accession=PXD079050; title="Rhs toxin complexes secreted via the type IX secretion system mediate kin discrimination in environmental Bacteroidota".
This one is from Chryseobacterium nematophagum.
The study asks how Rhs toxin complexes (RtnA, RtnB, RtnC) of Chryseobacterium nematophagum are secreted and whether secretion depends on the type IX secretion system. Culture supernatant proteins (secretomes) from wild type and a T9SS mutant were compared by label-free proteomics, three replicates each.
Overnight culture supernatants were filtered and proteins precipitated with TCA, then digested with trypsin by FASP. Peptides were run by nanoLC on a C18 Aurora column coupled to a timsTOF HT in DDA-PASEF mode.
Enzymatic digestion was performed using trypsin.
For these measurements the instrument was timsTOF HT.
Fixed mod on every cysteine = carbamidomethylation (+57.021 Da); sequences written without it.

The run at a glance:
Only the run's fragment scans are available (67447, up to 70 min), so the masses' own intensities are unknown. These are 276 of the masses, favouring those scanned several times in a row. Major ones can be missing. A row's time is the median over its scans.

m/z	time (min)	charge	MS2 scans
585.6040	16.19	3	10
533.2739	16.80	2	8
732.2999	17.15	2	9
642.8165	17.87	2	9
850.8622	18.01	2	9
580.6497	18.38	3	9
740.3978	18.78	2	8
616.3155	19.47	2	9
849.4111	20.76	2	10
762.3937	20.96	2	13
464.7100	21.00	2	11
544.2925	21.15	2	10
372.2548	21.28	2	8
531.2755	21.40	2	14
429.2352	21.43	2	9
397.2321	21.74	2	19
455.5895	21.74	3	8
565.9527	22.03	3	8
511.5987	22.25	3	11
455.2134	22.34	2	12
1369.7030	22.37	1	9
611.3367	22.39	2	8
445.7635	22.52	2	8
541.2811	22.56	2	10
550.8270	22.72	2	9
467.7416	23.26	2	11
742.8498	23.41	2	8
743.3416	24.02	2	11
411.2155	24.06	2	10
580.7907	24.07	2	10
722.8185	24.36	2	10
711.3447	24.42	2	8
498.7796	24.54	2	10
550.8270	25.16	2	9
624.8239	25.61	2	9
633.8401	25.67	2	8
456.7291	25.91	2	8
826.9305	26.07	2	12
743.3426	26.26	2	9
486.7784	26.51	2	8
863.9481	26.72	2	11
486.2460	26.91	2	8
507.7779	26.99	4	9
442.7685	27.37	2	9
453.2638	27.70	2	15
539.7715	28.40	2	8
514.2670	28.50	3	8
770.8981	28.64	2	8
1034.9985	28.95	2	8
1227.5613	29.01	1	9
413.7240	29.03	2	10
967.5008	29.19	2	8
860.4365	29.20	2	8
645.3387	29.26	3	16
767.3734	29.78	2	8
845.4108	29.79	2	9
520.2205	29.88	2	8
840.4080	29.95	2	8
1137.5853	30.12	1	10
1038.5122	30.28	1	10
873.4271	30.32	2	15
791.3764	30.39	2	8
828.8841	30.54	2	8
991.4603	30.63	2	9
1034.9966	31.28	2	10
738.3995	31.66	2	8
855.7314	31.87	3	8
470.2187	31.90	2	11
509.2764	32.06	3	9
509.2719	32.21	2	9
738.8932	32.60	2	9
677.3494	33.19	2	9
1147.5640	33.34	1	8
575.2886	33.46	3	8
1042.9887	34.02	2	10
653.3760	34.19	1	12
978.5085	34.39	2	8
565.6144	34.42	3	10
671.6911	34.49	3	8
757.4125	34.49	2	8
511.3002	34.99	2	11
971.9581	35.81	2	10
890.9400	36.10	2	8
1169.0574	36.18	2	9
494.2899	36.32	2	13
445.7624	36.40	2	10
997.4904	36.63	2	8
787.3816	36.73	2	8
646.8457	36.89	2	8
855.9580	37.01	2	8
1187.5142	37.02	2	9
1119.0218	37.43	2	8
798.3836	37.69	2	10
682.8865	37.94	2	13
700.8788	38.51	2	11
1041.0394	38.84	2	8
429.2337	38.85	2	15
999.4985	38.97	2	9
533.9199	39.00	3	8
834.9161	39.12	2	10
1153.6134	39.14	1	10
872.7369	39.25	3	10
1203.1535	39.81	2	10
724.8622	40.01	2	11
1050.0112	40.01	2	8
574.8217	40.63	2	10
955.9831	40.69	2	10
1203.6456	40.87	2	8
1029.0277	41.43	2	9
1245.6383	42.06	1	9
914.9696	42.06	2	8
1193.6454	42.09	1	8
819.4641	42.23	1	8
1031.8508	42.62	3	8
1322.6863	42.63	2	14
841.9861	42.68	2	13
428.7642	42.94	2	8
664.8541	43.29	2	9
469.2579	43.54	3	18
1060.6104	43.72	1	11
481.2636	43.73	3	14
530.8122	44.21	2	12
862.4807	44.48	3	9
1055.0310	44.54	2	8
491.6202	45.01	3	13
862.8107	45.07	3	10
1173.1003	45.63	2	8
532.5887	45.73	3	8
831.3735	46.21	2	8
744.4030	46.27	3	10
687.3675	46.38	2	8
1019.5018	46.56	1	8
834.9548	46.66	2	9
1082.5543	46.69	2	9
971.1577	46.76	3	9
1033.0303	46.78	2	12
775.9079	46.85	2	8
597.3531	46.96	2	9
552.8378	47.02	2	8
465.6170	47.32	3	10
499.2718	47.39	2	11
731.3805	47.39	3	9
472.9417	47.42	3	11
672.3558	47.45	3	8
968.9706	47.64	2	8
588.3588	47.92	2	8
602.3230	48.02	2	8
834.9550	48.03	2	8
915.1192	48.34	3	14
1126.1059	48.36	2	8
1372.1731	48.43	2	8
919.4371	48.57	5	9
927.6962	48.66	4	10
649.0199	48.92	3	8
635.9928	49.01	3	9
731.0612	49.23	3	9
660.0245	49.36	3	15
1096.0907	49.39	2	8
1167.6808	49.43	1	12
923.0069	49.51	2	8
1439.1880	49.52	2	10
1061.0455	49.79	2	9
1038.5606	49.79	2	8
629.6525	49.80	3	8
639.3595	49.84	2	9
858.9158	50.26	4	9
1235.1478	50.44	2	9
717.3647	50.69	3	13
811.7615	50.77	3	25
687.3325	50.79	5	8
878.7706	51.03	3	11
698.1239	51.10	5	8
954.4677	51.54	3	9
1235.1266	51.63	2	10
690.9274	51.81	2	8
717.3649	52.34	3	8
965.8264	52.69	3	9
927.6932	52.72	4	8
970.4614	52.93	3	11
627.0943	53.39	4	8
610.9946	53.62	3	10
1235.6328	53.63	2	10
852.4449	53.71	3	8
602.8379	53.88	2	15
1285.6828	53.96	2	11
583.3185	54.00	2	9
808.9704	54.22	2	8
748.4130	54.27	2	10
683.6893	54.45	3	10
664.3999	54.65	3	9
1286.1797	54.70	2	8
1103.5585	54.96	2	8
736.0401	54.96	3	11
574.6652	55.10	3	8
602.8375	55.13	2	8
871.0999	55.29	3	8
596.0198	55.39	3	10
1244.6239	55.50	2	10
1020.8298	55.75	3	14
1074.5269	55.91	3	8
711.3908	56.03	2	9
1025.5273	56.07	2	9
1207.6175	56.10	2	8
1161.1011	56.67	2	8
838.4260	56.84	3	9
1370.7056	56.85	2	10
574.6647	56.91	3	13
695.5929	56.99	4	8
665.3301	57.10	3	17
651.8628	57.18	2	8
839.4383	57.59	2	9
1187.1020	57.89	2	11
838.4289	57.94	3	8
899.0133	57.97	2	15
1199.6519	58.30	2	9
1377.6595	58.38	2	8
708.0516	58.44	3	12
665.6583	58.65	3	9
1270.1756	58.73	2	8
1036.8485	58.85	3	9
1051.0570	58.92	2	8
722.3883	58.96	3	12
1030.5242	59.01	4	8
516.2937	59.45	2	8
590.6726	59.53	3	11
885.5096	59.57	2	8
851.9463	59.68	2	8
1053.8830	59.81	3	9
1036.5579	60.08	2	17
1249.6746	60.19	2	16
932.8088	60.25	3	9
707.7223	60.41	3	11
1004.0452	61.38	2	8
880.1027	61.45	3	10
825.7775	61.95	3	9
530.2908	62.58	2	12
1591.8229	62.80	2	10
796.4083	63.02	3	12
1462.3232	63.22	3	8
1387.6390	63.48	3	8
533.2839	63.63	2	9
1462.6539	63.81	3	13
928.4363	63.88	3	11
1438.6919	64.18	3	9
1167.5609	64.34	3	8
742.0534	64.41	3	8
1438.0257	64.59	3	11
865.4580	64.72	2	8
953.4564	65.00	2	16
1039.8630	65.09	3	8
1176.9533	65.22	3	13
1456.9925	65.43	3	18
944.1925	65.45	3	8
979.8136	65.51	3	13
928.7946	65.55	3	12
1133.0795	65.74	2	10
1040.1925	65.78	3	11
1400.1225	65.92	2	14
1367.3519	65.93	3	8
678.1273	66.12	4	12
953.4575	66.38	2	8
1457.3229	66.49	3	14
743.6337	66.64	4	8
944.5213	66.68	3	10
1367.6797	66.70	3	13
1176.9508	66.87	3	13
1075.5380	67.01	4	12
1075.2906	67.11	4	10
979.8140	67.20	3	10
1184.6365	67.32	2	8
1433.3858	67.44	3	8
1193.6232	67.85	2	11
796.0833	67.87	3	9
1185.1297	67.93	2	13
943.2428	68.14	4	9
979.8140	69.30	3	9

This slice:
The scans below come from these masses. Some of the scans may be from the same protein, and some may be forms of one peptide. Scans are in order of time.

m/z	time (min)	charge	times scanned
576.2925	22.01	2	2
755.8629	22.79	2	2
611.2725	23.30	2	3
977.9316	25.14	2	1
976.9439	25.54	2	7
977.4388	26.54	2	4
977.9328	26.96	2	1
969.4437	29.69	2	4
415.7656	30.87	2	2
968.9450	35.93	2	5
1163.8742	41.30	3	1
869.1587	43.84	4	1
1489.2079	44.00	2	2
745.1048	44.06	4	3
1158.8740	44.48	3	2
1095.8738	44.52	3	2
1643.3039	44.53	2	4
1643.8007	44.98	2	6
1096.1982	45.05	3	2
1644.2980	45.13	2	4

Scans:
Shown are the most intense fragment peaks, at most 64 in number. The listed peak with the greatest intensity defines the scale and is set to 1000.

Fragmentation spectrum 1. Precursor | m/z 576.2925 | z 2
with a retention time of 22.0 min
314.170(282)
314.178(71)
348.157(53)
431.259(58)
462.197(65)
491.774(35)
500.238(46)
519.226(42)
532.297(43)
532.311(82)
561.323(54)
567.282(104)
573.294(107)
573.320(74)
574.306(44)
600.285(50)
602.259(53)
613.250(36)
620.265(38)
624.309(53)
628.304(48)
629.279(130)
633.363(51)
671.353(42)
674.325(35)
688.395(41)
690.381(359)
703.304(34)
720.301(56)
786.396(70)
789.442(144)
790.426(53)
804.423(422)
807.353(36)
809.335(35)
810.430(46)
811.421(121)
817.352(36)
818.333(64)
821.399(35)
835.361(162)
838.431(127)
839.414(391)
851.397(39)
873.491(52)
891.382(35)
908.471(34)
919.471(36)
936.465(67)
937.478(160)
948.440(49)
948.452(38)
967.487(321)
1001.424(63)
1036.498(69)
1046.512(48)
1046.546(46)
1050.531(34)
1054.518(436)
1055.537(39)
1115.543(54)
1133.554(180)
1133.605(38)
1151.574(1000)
Candidate peptides: {"PSYNGTTNIGK": "99%"}
Source protein: Fibrobacter succinogenes major paralogous domain-containing protein (D1632_03365, A0A3M7LE72)
Ions assigned:
mz,ion
1151.574,precursor
1054.518,y10
804.423,y8
690.381,y7
967.487,y9
835.361,b8
567.282,precursor-H2O²⁺
532.311,y5
1036.498,y10-H2O
462.197,b4
818.333,b8-NH3
431.259,y4
602.259,b6-H2O
348.157,b3
633.363,y6
948.440,b9
519.226,b5
620.265,b6
817.352,b8-H2O
703.304,b7-H2O

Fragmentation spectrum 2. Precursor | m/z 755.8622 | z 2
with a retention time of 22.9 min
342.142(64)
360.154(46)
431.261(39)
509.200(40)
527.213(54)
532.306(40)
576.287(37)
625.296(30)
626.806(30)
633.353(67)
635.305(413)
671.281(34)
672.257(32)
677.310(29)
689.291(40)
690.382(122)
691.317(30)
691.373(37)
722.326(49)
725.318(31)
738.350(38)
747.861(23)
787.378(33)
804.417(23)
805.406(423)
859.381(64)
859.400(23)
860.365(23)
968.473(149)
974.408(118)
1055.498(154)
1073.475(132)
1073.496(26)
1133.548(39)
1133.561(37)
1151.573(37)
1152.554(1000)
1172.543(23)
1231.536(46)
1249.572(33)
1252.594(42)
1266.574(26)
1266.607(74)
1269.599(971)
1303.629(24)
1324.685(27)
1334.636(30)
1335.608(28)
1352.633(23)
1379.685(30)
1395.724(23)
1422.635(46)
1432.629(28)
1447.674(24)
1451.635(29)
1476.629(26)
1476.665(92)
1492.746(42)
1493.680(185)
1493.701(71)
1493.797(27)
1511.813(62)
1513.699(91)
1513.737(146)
Compared with scan 1, the neutral mass is about 359.14 Da heavier. Recurring here: that scan's y4, y5, y6, y7 and y8.
Candidate peptides: {"ASSNPSYNGTTNIGK": "90%"}
Source protein: Fibrobacter succinogenes major paralogous domain-containing protein (D1632_03365, A0A3M7LE72)
Ions assigned:
mz,ion
690.382,y7
633.353,y6
342.142,b4-H2O
527.213,b6-NH3
1422.635,y14-NH3
360.154,b4
689.291,b7-H2O
532.306,y5
431.261,y4
1151.573,y11
1133.561,y11-H2O
576.287,y11²⁺
1334.636,y13-H2O
1335.608,y13-NH3
804.417,y8
1352.633,y13
860.365,b9-H2O

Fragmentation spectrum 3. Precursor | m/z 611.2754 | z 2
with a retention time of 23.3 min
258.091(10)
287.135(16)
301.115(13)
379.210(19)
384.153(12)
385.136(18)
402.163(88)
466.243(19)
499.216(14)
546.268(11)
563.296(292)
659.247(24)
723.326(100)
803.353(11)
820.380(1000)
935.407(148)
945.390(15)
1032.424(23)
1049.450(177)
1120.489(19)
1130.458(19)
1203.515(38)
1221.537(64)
Candidate peptides: {"TANDPCPSGFR": "99%"}
Source protein: Fibrobacter succinogenes major paralogous domain-containing protein (D1632_03365, A0A3M7LE72)
Ions assigned:
mz,ion
820.380,y7
563.296,y5
1049.450,y9
935.407,y8
723.326,y6
402.163,b4
1221.537,precursor
659.247,b6
1032.424,y9-NH3
1120.489,y10
466.243,y4
379.210,y3
385.136,b4-NH3
287.135,b3
499.216,b5
301.115,internal AND
384.153,b4-H2O
803.353,y7-NH3
546.268,y5-NH3
258.091,internal PC

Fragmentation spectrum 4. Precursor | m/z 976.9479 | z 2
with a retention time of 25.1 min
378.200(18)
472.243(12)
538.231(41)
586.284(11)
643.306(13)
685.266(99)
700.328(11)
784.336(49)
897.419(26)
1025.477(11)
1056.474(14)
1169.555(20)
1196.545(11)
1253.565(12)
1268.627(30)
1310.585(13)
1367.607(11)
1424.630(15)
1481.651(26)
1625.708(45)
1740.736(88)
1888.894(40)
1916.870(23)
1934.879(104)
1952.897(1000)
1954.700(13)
Candidate peptides: {"IVDGSGGGGGGNQLVM(+15.99)CGSSK": "99%"}
Source protein: Fibrobacter succinogenes major paralogous domain-containing protein (D1632_03365, A0A3M7LE72)
Ions assigned:
mz,ion
1952.897,precursor
685.266,y6
1740.736,y19
784.336,y7
1625.708,y18
538.231,y5
1268.627,b15
1481.651,y16
897.419,y8
1169.555,b14
378.200,y4
1424.630,y15
1056.474,b13
1310.585,y13
643.306,b8
472.243,b5
1253.565,y12
1025.477,y9
700.328,b9
586.284,b7
1196.545,y11
1367.607,y14

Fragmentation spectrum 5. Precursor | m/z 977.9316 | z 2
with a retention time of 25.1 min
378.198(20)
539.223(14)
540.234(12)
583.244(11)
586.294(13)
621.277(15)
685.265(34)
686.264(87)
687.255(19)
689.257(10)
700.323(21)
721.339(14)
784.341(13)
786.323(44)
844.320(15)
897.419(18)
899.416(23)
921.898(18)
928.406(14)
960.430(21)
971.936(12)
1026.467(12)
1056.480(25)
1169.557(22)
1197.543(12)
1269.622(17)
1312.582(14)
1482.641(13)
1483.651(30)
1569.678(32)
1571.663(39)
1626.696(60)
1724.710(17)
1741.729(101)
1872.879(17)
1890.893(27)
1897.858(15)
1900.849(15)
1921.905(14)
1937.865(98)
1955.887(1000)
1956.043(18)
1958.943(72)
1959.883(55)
Candidate peptides: {"IVDGSGGGGGGNQ(+0.98)LVM(+15.99)CGSSK as its M+1 isotope": "85%", "IVDGSGGGGGGN(+0.98)QLVM(+15.99)CGSSK as its M+1 isotope": "5%"}
Source protein: Fibrobacter succinogenes major paralogous domain-containing protein (D1632_03365, A0A3M7LE72)
Ions assigned, assuming the first:
mz,ion
1741.729,y19
686.264,y6 iso1
1626.696,y18
685.265,y6
1569.678,y17
1483.651,y16 iso1
700.323,b9
378.198,y4
897.419,y8
1269.622,b15
1724.710,y19-NH3
928.406,b12
784.341,y7
586.294,b7
1482.641,y16
1026.467,y9
1197.543,y11

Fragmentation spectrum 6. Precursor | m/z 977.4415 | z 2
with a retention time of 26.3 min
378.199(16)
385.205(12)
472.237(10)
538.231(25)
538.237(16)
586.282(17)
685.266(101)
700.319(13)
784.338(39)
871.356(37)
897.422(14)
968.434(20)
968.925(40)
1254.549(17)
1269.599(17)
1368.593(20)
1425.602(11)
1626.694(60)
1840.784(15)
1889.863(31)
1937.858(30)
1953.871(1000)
Against scan 4, the neutral mass is about 0.99 Da heavier. Shared peaks include scan 4's b5, b7, b9, y4, y5, y6, y7 and y8. Shifted by that mass: scan 4's b15 to 1269.599, y12 to 1254.549, y14 to 1368.593, y15 to 1425.602, y18 to 1626.694.
Candidate peptides: {"IVDGSGGGGGGNQ(+0.98)LVM(+15.99)CGSSK": "55%", "IVDGSGGGGGGN(+0.98)QLVM(+15.99)CGSSK": "40%"}
Source protein: Fibrobacter succinogenes major paralogous domain-containing protein (D1632_03365, A0A3M7LE72)
Ions assigned, assuming the first:
mz,ion
1953.871,precursor
685.266,y6
1626.694,y18
968.925,precursor-NH3²⁺
784.338,y7
871.356,y19²⁺
538.231,y5
968.434,precursor-H2O²⁺
1368.593,y14
586.282,b7
1254.549,y12
1269.599,b15
378.199,y4
1840.784,y20
897.422,y8
700.319,b9
385.205,b4
1425.602,y15
472.237,b5

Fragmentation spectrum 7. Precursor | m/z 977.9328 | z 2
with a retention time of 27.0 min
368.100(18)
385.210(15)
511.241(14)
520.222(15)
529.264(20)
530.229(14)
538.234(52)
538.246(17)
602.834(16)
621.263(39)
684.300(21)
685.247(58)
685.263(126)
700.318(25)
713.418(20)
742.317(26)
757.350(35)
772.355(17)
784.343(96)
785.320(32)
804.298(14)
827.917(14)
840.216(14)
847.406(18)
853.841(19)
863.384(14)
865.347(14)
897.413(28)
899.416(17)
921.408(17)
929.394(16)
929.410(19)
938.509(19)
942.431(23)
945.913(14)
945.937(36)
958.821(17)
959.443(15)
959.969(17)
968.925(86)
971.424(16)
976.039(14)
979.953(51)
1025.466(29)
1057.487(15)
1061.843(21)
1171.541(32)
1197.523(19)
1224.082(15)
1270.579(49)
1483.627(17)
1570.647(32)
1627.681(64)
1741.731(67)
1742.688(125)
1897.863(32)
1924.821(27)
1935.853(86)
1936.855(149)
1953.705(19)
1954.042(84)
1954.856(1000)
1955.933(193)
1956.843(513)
Relative to scan 4, the neutral mass is about 1.97 Da heavier. Recurring here: scan 4's b9, y5, y6, y7 and y8. Shifted by that mass: scan 4's b14 to 1171.541, b15 to 1270.579, y16 to 1483.627, y18 to 1627.681, y19 to 1742.688.
Candidate peptides: {"IVDGSGGGGGGN(+0.98)Q(+0.98)LVM(+15.99)CGSSK": "95%"}
Source protein: Fibrobacter succinogenes major paralogous domain-containing protein (D1632_03365, A0A3M7LE72)
Ions assigned:
mz,ion
1954.856,precursor
685.263,y6
1742.688,y19
784.343,y7
968.925,precursor-H2O²⁺
1627.681,y18
538.234,y5
1270.579,b15
945.937,precursor-CH4SO²⁺
757.350,b10
1570.647,y17
1171.541,b14
897.413,y8
742.317,y16²⁺
700.318,b9
529.264,b6
1483.627,y16
929.394,b12
520.222,y5-H2O
385.210,b4
511.241,b6-H2O

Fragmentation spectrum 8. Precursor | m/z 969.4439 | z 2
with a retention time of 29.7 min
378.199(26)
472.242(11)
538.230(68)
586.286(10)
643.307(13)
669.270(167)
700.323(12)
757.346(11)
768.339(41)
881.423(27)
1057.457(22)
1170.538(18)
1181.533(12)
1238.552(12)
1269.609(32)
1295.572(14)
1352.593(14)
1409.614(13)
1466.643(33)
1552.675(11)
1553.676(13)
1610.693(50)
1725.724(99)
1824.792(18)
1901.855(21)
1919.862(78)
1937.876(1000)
Against scan 7, this peptide measures about 16.98 Da lighter. Recurring here: that scan's b9, b10 and y5. Shifted by that mass: scan 7's y16 to 1466.643, y17 to 1553.676, y18 to 1610.693, y19 to 1725.724.
Candidate peptides: {"IVDGSGGGGGGNQ(+0.98)LVMCGSSK": "60%", "IVDGSGGGGGGN(+0.98)QLVMCGSSK": "35%"}
Source protein: Fibrobacter succinogenes major paralogous domain-containing protein (D1632_03365, A0A3M7LE72)
Ions assigned, assuming the first:
mz,ion
1937.876,precursor
669.270,y6
1725.724,y19
538.230,y5
1610.693,y18
768.339,y7
1466.643,y16
1269.609,b15
881.423,y8
378.199,y4
1057.457,b13
1170.538,b14
1824.792,y20
1295.572,y13
1352.593,y14
643.307,b8
1553.676,y17
1409.614,y15
1238.552,y12
1181.533,y11
700.323,b9
757.346,b10
472.242,b5
586.286,b7

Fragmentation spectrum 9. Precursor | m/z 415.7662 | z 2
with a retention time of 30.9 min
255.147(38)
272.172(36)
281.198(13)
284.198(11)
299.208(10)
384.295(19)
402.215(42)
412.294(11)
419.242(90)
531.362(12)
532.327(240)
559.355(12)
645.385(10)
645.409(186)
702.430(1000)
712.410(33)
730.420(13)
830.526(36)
Candidate peptides: {"KGLLFPR": "85%", "KGLIFPR": "10%"}
Source protein: Fibrobacter succinogenes major paralogous domain-containing protein (D1632_03365, A0A3M7LE72)
Ions assigned, assuming the first:
mz,ion
702.430,y6
532.327,y4
645.409,y5
419.242,y3
402.215,y3-NH3
255.147,y2-NH3
272.172,y2
830.526,precursor
384.295,a4
281.198,b3-H2O
559.355,b5
284.198,internal GLL
412.294,b4
299.208,b3

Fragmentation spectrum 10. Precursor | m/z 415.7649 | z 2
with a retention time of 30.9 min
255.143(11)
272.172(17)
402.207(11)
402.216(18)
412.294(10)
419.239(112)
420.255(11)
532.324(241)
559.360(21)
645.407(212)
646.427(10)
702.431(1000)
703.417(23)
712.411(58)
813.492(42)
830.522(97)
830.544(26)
Same precursor as scan 9 and at about the same time. Recurring here: scan 9's b4, b5, y2, y3, y4, y5 and y6.
Candidate peptides: {"KGLLFPR": "85%", "KGLIFPR": "10%"}
Source protein: Fibrobacter succinogenes major paralogous domain-containing protein (D1632_03365, A0A3M7LE72)
Ions assigned, assuming the first:
mz,ion
702.431,y6
532.324,y4
645.407,y5
419.239,y3
830.522,precursor
559.360,b5
402.216,y3-NH3
272.172,y2
255.143,y2-NH3
412.294,b4

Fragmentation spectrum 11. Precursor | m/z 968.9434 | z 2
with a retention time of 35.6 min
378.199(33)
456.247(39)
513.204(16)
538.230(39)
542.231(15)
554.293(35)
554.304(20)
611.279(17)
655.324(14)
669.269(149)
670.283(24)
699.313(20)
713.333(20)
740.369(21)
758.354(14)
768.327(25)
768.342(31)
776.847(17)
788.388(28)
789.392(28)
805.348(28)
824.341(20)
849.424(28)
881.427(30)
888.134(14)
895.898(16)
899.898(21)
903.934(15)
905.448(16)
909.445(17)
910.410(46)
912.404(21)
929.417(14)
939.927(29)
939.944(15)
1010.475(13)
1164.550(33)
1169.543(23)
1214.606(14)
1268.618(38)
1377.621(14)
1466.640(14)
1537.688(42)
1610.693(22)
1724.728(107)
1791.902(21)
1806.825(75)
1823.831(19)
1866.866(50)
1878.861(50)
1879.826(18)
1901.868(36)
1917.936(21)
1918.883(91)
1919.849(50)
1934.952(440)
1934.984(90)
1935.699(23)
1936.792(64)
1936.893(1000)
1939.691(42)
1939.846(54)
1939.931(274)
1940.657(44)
Against scan 4, this peptide measures about 16.01 Da lighter. Shared peaks include scan 4's b14, b15, y4 and y5. Shifted by that mass: that scan's y6 to 669.269, y7 to 768.342, y8 to 881.427, y19 to 1724.728.
Candidate peptides: {"IVDGSGGGGGGNQLVMCGSSK": "90%"}
Source protein: Fibrobacter succinogenes major paralogous domain-containing protein (D1632_03365, A0A3M7LE72)
Ions assigned:
mz,ion
1936.893,precursor
669.269,y6
1724.728,y19
910.410,b12-H2O
538.230,y5
1268.618,b15
378.199,y4
768.342,y7
881.427,y8
805.348,y18²⁺
768.327,y17-NH3²⁺
1169.543,b14
912.404,y20²⁺
1823.831,y20
776.847,y17²⁺

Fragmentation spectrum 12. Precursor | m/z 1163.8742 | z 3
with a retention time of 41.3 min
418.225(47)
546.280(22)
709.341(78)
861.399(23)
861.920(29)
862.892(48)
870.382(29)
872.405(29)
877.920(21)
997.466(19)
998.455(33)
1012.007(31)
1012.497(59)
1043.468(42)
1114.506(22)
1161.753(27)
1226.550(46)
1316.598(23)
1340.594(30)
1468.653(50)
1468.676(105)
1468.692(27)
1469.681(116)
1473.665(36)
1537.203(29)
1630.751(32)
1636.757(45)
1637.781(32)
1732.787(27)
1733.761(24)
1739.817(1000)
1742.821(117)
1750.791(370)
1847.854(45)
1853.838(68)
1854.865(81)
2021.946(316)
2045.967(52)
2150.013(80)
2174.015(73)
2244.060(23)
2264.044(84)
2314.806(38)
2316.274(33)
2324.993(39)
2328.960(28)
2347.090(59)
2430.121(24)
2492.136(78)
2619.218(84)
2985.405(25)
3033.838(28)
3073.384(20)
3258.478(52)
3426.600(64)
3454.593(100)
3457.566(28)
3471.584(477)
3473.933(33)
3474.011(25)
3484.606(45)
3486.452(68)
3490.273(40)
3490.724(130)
Candidate peptides: {"AWM(+15.99)THNLGADINQPANPPTQATTGNYYQWGR": "98%"}
Source protein: Fibrobacter succinogenes major paralogous domain-containing protein (D1632_03365, A0A3M7LE72)
Ions assigned:
mz,ion
1739.817,y15
1750.791,b16
2021.946,y18
2264.044,y20
2150.013,y19
709.341,y5
2492.136,y22
2174.015,b20
1853.838,y16
3258.478,b29
2045.967,b19
1468.653,b13
418.225,y3
1226.550,b11
1847.854,b17
1636.757,b15
1043.468,y8
998.455,b9
1340.594,b12
872.405,y6
870.382,b7
1732.787,b16-H2O
2430.121,b23-NH3
1733.761,b16-NH3
1316.598,y11
861.399,y15-H2O²⁺
546.280,y4
1114.506,b21-NH3²⁺

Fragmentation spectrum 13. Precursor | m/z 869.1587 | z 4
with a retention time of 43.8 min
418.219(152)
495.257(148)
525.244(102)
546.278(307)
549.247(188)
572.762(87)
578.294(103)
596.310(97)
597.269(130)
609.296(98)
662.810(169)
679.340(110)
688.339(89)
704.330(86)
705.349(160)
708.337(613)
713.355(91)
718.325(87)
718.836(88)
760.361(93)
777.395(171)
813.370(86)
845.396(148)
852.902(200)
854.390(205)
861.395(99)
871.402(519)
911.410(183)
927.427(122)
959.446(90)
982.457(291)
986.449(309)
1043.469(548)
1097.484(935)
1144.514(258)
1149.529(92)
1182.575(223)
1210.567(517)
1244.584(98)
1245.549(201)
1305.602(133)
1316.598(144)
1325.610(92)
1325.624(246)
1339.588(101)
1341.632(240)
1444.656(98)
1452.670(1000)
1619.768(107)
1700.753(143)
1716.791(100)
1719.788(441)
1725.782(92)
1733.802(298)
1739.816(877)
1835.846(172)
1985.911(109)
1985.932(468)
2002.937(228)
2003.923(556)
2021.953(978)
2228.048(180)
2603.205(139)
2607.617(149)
Relative to scan 12, the neutral mass is about 16.00 Da lighter. Recurring here: scan 12's y3, y4, y8, y11, y15 and y18. Shifted by that mass: scan 12's b7 to 854.390, b9 to 982.457, b11 to 1210.567, b13 to 1452.670.
Candidate peptides: {"AWMTHNLGADINQPANPPTQATTGNYYQWGR": "99%"}
Source protein: Fibrobacter succinogenes major paralogous domain-containing protein (D1632_03365, A0A3M7LE72)
Ions assigned:
mz,ion
1452.670,b13
2021.953,y18
1097.484,b10
1739.816,y15
2003.923,y18-H2O
1043.469,y8
1210.567,b11
986.449,y7
546.278,y4
982.457,b9
1144.514,y9
1182.575,a11
854.390,b7
1245.549,y10
549.247,b10²⁺
911.410,b8
1835.846,y16-H2O
662.810,b12²⁺
418.219,y3
495.257,internal PPTQA
1316.598,y11
2603.205,y24-NH3
597.269,b11-NH3²⁺
927.427,y16²⁺
578.294,internal PANPPT
1716.791,b16-H2O
861.395,y15-H2O²⁺
1244.584,b24²⁺
1444.656,y12
572.762,y9²⁺
718.325,b13-NH3²⁺
813.370,y14-NH3²⁺

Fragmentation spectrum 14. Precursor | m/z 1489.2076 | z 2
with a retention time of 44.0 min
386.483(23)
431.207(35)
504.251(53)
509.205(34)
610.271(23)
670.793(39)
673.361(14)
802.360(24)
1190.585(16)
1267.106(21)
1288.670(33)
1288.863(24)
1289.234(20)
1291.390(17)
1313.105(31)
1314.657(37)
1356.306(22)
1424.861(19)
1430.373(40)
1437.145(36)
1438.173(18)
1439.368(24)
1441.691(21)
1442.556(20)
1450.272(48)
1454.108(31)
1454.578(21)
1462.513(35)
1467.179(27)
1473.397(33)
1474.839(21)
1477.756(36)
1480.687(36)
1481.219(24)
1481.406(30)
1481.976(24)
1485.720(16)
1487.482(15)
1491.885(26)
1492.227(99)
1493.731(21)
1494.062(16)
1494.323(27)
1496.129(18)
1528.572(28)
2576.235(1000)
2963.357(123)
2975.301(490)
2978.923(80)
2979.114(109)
Candidate peptides: {"TANDPCPSGFRVPTSAEWATLNTNNTR": "60%"}
Source protein: Fibrobacter succinogenes major paralogous domain-containing protein (D1632_03365, A0A3M7LE72), if the peptide is right
Ions assigned:
mz,ion
2576.235,y23
504.251,y4
1480.687,precursor-NH3²⁺
1190.585,y10

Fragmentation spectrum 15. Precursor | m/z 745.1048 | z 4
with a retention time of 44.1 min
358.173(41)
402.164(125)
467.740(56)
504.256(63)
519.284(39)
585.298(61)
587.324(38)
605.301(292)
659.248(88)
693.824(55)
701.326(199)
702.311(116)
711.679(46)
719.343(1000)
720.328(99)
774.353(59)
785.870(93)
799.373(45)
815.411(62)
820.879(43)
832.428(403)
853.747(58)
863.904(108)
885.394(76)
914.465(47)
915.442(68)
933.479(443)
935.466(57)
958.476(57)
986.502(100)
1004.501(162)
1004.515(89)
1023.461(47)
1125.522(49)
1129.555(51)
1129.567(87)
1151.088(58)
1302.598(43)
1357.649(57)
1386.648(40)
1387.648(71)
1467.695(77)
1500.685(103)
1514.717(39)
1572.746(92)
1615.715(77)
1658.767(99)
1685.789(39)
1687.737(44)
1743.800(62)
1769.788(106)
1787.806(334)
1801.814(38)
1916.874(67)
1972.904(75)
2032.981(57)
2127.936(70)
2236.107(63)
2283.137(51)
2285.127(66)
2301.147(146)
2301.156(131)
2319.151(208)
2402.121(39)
Relative to scan 3, this peptide measures about 1755.85 Da heavier. Recurring here: scan 3's b4 and b6. Shifted by that mass: that scan's y5 to 2319.151 (y21 here).
Candidate peptides: {"TANDPCPSGFRVPTSAEWATLNTNNTR": "90%"}
Source protein: Fibrobacter succinogenes major paralogous domain-containing protein (D1632_03365, A0A3M7LE72)
Ions assigned:
mz,ion
719.343,y6
933.479,y8
832.428,y7
1787.806,b17
605.301,y5
2319.151,y21
701.326,y6-H2O
2301.147,y21-H2O
402.164,b4
702.311,y6-NH3
1769.788,b17-H2O
1500.685,b14
986.502,y9-H2O
1658.767,b16
1004.515,y9
659.248,b6
885.394,b17-H2O²⁺
2127.936,b20-H2O
504.256,y4
815.411,y7-NH3
1151.088,y21-H2O²⁺
820.879,b16-H2O²⁺
1302.598,b12

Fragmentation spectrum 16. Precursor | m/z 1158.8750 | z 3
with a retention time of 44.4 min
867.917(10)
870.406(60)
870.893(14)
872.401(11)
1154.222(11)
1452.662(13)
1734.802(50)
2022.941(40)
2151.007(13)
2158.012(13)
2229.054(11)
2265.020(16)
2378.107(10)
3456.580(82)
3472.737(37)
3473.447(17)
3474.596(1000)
Candidate peptides: {"AWMTHNLGADINQPANPPTQATTGN(+0.98)YYQWGR": "65%", "AWMTHNLGADINQPANPPTQATTGNYYQWGR as its M+1 isotope": "10%"}
Source protein: Fibrobacter succinogenes major paralogous domain-containing protein (D1632_03365, A0A3M7LE72), if the peptide is right
Ions assigned, assuming the first:
mz,ion
3474.596,precursor
1734.802,b16
2022.941,y18
2265.020,y20
870.893,y15²⁺
2158.012,b20
2151.007,y19
1452.662,b13
2229.054,b21
872.401,y6
2378.107,y21
867.917,b16²⁺

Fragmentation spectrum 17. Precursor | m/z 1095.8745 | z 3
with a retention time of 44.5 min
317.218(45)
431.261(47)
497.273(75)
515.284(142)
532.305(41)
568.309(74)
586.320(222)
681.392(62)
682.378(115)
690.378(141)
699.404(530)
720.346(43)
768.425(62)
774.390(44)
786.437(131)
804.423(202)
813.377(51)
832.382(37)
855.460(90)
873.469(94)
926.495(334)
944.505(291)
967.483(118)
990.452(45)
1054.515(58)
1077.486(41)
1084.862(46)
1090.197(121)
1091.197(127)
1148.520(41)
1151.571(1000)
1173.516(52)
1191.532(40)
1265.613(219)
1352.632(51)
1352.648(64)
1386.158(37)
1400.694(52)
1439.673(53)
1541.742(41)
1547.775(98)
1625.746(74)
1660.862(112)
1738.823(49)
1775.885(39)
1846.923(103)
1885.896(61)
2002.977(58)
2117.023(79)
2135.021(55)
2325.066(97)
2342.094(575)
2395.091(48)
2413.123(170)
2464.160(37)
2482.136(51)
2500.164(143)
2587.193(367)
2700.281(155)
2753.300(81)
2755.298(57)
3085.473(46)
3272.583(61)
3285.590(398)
Compared with scan 2, the neutral mass is about 1774.89 Da heavier. The peaks in common include scan 2's y4, y5, y7, y8, y11 and y13. Moved by the same mass: scan 2's b4 to 2135.021 (b22 here).
Candidate peptides: {"ISNSIAISSAPNSSAFIDASSNPSYNGTTNIGK": "99%"}
Source protein: Fibrobacter succinogenes major paralogous domain-containing protein (D1632_03365, A0A3M7LE72)
Ions assigned:
mz,ion
1151.571,y11
2342.094,y23
699.404,b7
3285.590,precursor
2587.193,y26
926.495,b10-H2O
944.505,b10
586.320,b6
1265.613,y12
804.423,y8
2413.123,y24
2700.281,y27
2500.164,y25
515.284,b5
690.378,y7
786.437,b8
1090.197,precursor-NH3³⁺
967.483,y9
682.378,b7-NH3
1660.862,b17
1846.923,b19
1547.775,b16
2325.066,y23-NH3
873.469,b9
855.460,b9-H2O
2753.300,y28-H2O
2117.023,b22-H2O
497.273,b5-H2O
568.309,b6-H2O
1625.746,y16
1352.648,y13
681.392,b7-H2O
768.425,b8-H2O
1885.896,y18
2002.977,b21-H2O
1054.515,y10
2135.021,b22
1439.673,y14
1400.694,b15
813.377,y16²⁺
1738.823,y17
431.261,y4
3085.473,y31
317.218,y3
720.346,y14²⁺
532.305,y5
1775.885,b18
2464.160,b25-H2O
1386.158,y28²⁺

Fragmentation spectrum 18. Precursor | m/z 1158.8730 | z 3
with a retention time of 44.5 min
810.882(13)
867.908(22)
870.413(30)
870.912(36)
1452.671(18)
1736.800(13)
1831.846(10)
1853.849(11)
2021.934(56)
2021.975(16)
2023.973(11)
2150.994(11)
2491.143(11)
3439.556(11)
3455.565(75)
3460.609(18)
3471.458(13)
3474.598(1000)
Candidate peptides: {"AWMTHNLGADINQPANPPTQATTGNYYQWGR as its M+1 isotope": "55%"}
Source protein: Fibrobacter succinogenes major paralogous domain-containing protein (D1632_03365, A0A3M7LE72), if the peptide is right
Ions assigned:
mz,ion
2021.934,y18
870.912,y15²⁺ iso1
870.413,y15²⁺
867.908,b16²⁺
1452.671,b13
810.882,b15²⁺
1853.849,y16
1831.846,b17

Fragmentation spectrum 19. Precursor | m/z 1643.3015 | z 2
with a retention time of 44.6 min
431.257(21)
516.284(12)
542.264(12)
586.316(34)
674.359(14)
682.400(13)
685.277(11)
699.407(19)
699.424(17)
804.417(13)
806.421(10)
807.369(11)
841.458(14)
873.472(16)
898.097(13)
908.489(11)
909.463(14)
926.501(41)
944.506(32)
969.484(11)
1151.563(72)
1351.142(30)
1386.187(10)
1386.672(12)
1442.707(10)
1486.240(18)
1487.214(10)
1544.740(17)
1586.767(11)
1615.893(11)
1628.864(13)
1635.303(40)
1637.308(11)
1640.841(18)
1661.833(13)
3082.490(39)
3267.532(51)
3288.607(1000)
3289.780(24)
Same neutral mass as scan 17, at another charge and at about the same time. Shared peaks include scan 17's b6, b7, b9, b10, y4, y8, y11 and y28²⁺.
Candidate peptides: {"ISNSIAISSAPNSSAFIDASSNPSYNGTTNIGK": "90%"}
Source protein: Fibrobacter succinogenes major paralogous domain-containing protein (D1632_03365, A0A3M7LE72)
Ions assigned:
mz,ion
1151.563,y11
926.501,b10-H2O
3082.490,b31
586.316,b6
944.506,b10
431.257,y4
699.407,b7
1486.240,y30²⁺
873.472,b9
804.417,y8
1586.767,y32²⁺
1386.187,y28²⁺
1442.707,y29²⁺

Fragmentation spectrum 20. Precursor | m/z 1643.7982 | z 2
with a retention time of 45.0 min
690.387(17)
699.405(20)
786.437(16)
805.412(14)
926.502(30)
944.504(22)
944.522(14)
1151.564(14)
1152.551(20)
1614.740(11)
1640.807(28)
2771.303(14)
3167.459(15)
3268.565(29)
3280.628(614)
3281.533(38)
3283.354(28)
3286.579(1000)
Candidate peptides: {"ISNSIAISSAPNSSAFIDASSNPSYN(+0.98)GTTNIGK": "45%", "ISNSIAISSAPNSSAFIDASSNPSYNGTTNIGK as its M+1 isotope": "10%"}
Source protein: Fibrobacter succinogenes major paralogous domain-containing protein (D1632_03365, A0A3M7LE72), if the peptide is right
Ions assigned, assuming the first:
mz,ion
3286.579,precursor
926.502,b10-H2O
944.504,b10
1152.551,y11
699.405,b7
690.387,y7
786.437,b8
805.412,y8

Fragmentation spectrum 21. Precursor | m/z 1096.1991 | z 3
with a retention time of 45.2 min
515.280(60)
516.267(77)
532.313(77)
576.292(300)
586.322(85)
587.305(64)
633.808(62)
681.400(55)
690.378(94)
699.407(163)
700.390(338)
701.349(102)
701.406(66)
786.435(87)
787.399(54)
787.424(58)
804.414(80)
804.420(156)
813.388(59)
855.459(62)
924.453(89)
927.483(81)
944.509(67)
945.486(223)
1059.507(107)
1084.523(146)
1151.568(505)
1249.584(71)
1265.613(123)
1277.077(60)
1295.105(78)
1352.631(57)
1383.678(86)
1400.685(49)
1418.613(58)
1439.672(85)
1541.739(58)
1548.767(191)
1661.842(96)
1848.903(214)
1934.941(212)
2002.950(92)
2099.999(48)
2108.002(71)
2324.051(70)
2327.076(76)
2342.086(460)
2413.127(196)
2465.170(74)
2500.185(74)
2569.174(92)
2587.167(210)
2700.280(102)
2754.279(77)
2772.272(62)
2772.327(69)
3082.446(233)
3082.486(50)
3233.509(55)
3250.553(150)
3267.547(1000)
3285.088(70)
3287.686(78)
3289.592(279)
Compared with scan 17, the neutral mass is about 0.97 Da heavier. Recurring here: scan 17's y13, y14, y16²⁺, y23, y24, y25, y26 and y27. Shifted by that mass: that scan's b5 to 516.267, b6 to 587.305, b7 to 700.390, b8 to 787.424, b10 to 945.486.
Candidate peptides: {"ISN(+0.98)SIAISSAPNSSAFIDASSNPSYNGTTNIGK": "80%"}
Source protein: Fibrobacter succinogenes major paralogous domain-containing protein (D1632_03365, A0A3M7LE72), if the peptide is right
Ions assigned:
mz,ion
1151.568,y11
2342.086,y23
700.390,b7
576.292,y11²⁺
945.486,b10
1934.941,b20
2587.167,y26
2413.127,y24
1548.767,b16
804.420,y8
1265.613,y12
2700.280,y27
1661.842,b17
690.378,y7
2569.174,y26-H2O
1383.678,b15-H2O
1439.672,y14
927.483,b10-H2O
516.267,b5
532.313,y5
2754.279,y28-NH3
2500.185,y25
2465.170,b25-H2O
2324.051,y23-H2O
587.305,b6
515.280,y5-NH3
813.388,y16²⁺
787.424,b8
1352.631,y13
787.399,y8-NH3

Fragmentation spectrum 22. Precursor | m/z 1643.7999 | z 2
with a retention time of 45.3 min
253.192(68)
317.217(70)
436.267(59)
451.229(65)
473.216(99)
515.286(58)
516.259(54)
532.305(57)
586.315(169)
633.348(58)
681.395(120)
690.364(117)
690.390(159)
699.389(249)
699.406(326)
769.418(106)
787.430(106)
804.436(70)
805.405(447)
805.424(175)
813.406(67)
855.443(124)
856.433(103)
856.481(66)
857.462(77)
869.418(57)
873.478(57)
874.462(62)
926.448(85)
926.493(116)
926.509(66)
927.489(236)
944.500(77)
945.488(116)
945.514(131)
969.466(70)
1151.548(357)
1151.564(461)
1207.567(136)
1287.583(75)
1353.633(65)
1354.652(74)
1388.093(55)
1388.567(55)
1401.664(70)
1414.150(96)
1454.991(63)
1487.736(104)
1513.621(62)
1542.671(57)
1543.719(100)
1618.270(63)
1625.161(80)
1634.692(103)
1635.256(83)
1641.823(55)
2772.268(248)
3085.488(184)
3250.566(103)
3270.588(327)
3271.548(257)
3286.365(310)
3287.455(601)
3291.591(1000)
Against scan 17, the neutral mass is about 0.98 Da heavier. The peaks in common include that scan's b7, b9, b10, y3, y5, y7, y8 and y11. Shifted by that mass: that scan's y13 to 1353.633.
Candidate peptides: {"ISNSIAISSAPNSSAFIDASSN(+0.98)PSYNGTTNIGK": "50%", "ISNSIAISSAPNSSAFIDASSNPSYN(+0.98)GTTNIGK": "20%", "ISNSIAISSAPN(+0.98)SSAFIDASSNPSYNGTTNIGK": "15%"}
Source protein: Fibrobacter succinogenes major paralogous domain-containing protein (D1632_03365, A0A3M7LE72)
Ions assigned, assuming the first:
mz,ion
1151.564,y11
699.406,b7
2772.268,y28
927.489,b10-NH3
586.315,b6
690.390,y7
1207.567,y24²⁺
855.443,b9-H2O
681.395,b7-H2O
926.493,b10-H2O
769.418,b8-NH3
856.433,b9-NH3
1543.719,y31²⁺
1635.256,precursor-NH3²⁺
944.500,b10
804.436,y8
317.217,y3
1353.633,y13
515.286,b5
633.348,y6
532.305,y5
873.478,b9

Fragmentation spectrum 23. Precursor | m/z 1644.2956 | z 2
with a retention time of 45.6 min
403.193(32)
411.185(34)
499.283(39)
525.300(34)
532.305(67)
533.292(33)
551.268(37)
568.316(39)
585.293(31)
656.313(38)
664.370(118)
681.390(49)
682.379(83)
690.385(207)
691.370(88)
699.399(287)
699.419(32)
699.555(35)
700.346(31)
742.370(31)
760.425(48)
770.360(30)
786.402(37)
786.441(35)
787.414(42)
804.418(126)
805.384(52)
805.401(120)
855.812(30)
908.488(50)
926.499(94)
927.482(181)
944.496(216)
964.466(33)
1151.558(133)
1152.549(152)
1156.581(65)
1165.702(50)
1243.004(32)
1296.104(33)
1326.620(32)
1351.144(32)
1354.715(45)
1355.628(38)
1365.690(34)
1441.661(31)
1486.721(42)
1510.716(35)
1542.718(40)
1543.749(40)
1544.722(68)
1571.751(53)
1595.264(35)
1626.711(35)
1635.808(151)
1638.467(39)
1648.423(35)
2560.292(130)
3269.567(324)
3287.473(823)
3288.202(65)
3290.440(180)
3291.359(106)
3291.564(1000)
Candidate peptides: {"ISNSIAISSAPN(+0.98)SSAFIDASSNPSYNGTTNIGK as its M+1 isotope": "45%", "ISNSIAISSAPNSSAFIDASSNPSYN(+0.98)GTTNIGK as its M+1 isotope": "20%", "ISNSIAISSAPN(+0.98)SSAFIDASSNPSYN(+0.98)GTTNIGK": "15%"}
Source protein: Fibrobacter succinogenes major paralogous domain-containing protein (D1632_03365, A0A3M7LE72)
Ions assigned, assuming the first:
mz,ion
699.399,b7
944.496,b10
690.385,y7
927.482,b10-NH3
1151.558,y11
804.418,y8
926.499,b10-H2O
682.379,b7-NH3
532.305,y5
1156.581,b12
681.390,b7-H2O
1486.721,y30²⁺
1543.749,y31²⁺
568.316,b6-H2O
786.402,y8-H2O
786.441,b8
1510.716,y15
1351.144,y27²⁺

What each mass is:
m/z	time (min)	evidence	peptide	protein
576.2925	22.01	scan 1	PSYNGTTNIGK	Fibrobacter succinogenes major paralogous domain-containing protein (A0A3M7LE72)
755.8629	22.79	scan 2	ASSNPSYNGTTNIGK	Fibrobacter succinogenes major paralogous domain-containing protein (A0A3M7LE72)
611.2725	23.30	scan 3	TANDPCPSGFR	Fibrobacter succinogenes major paralogous domain-containing protein (A0A3M7LE72)
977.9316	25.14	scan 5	IVDGSGGGGGGNQ(+0.98)LVM(+15.99)CGSSK as its M+1 isotope	Fibrobacter succinogenes major paralogous domain-containing protein (A0A3M7LE72)
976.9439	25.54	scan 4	IVDGSGGGGGGNQLVM(+15.99)CGSSK	Fibrobacter succinogenes major paralogous domain-containing protein (A0A3M7LE72)
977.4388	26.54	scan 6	IVDGSGGGGGGNQ(+0.98)LVM(+15.99)CGSSK (site uncertain)	Fibrobacter succinogenes major paralogous domain-containing protein (A0A3M7LE72)
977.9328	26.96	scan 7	IVDGSGGGGGGN(+0.98)Q(+0.98)LVM(+15.99)CGSSK	Fibrobacter succinogenes major paralogous domain-containing protein (A0A3M7LE72)
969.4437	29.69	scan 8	IVDGSGGGGGGNQ(+0.98)LVMCGSSK (site uncertain)	Fibrobacter succinogenes major paralogous domain-containing protein (A0A3M7LE72)
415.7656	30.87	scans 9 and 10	KGLLFPR	Fibrobacter succinogenes major paralogous domain-containing protein (A0A3M7LE72)
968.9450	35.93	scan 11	IVDGSGGGGGGNQLVMCGSSK	Fibrobacter succinogenes major paralogous domain-containing protein (A0A3M7LE72)
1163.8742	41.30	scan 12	AWM(+15.99)THNLGADINQPANPPTQATTGNYYQWGR	Fibrobacter succinogenes major paralogous domain-containing protein (A0A3M7LE72)
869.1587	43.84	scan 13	AWMTHNLGADINQPANPPTQATTGNYYQWGR	Fibrobacter succinogenes major paralogous domain-containing protein (A0A3M7LE72)
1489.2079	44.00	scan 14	TANDPCPSGFRVPTSAEWATLNTNNTR (uncertain)	Fibrobacter succinogenes major paralogous domain-containing protein (A0A3M7LE72), if the peptide is right
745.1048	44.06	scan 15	TANDPCPSGFRVPTSAEWATLNTNNTR	Fibrobacter succinogenes major paralogous domain-containing protein (A0A3M7LE72)
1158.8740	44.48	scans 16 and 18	AWMTHNLGADINQPANPPTQATTGN(+0.98)YYQWGR (uncertain)	Fibrobacter succinogenes major paralogous domain-containing protein (A0A3M7LE72), if the peptide is right
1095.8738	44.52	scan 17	ISNSIAISSAPNSSAFIDASSNPSYNGTTNIGK	Fibrobacter succinogenes major paralogous domain-containing protein (A0A3M7LE72)
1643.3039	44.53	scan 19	ISNSIAISSAPNSSAFIDASSNPSYNGTTNIGK	Fibrobacter succinogenes major paralogous domain-containing protein (A0A3M7LE72)
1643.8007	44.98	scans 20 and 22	ISNSIAISSAPNSSAFIDASSN(+0.98)PSYNGTTNIGK (site uncertain)	Fibrobacter succinogenes major paralogous domain-containing protein (A0A3M7LE72)
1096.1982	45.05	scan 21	ISN(+0.98)SIAISSAPNSSAFIDASSNPSYNGTTNIGK (uncertain)	Fibrobacter succinogenes major paralogous domain-containing protein (A0A3M7LE72), if the peptide is right
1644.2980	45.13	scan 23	ISNSIAISSAPN(+0.98)SSAFIDASSNPSYNGTTNIGK as its M+1 isotope (uncertain)	Fibrobacter succinogenes major paralogous domain-containing protein (A0A3M7LE72)

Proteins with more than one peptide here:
- Scans 1, 2, 3, 4, 5, 6, 7, 8, 9, 10, 11, 12, 13, 15, 17, 19, 22 and 23: 8 peptides of Fibrobacter succinogenes major paralogous domain-containing protein (D1632_03365, A0A3M7LE72). These scans cover residues 29-67, 247-298 and 330-356 of its 454 residues. Scans 14, 16, 18, 20 and 21 may belong here too.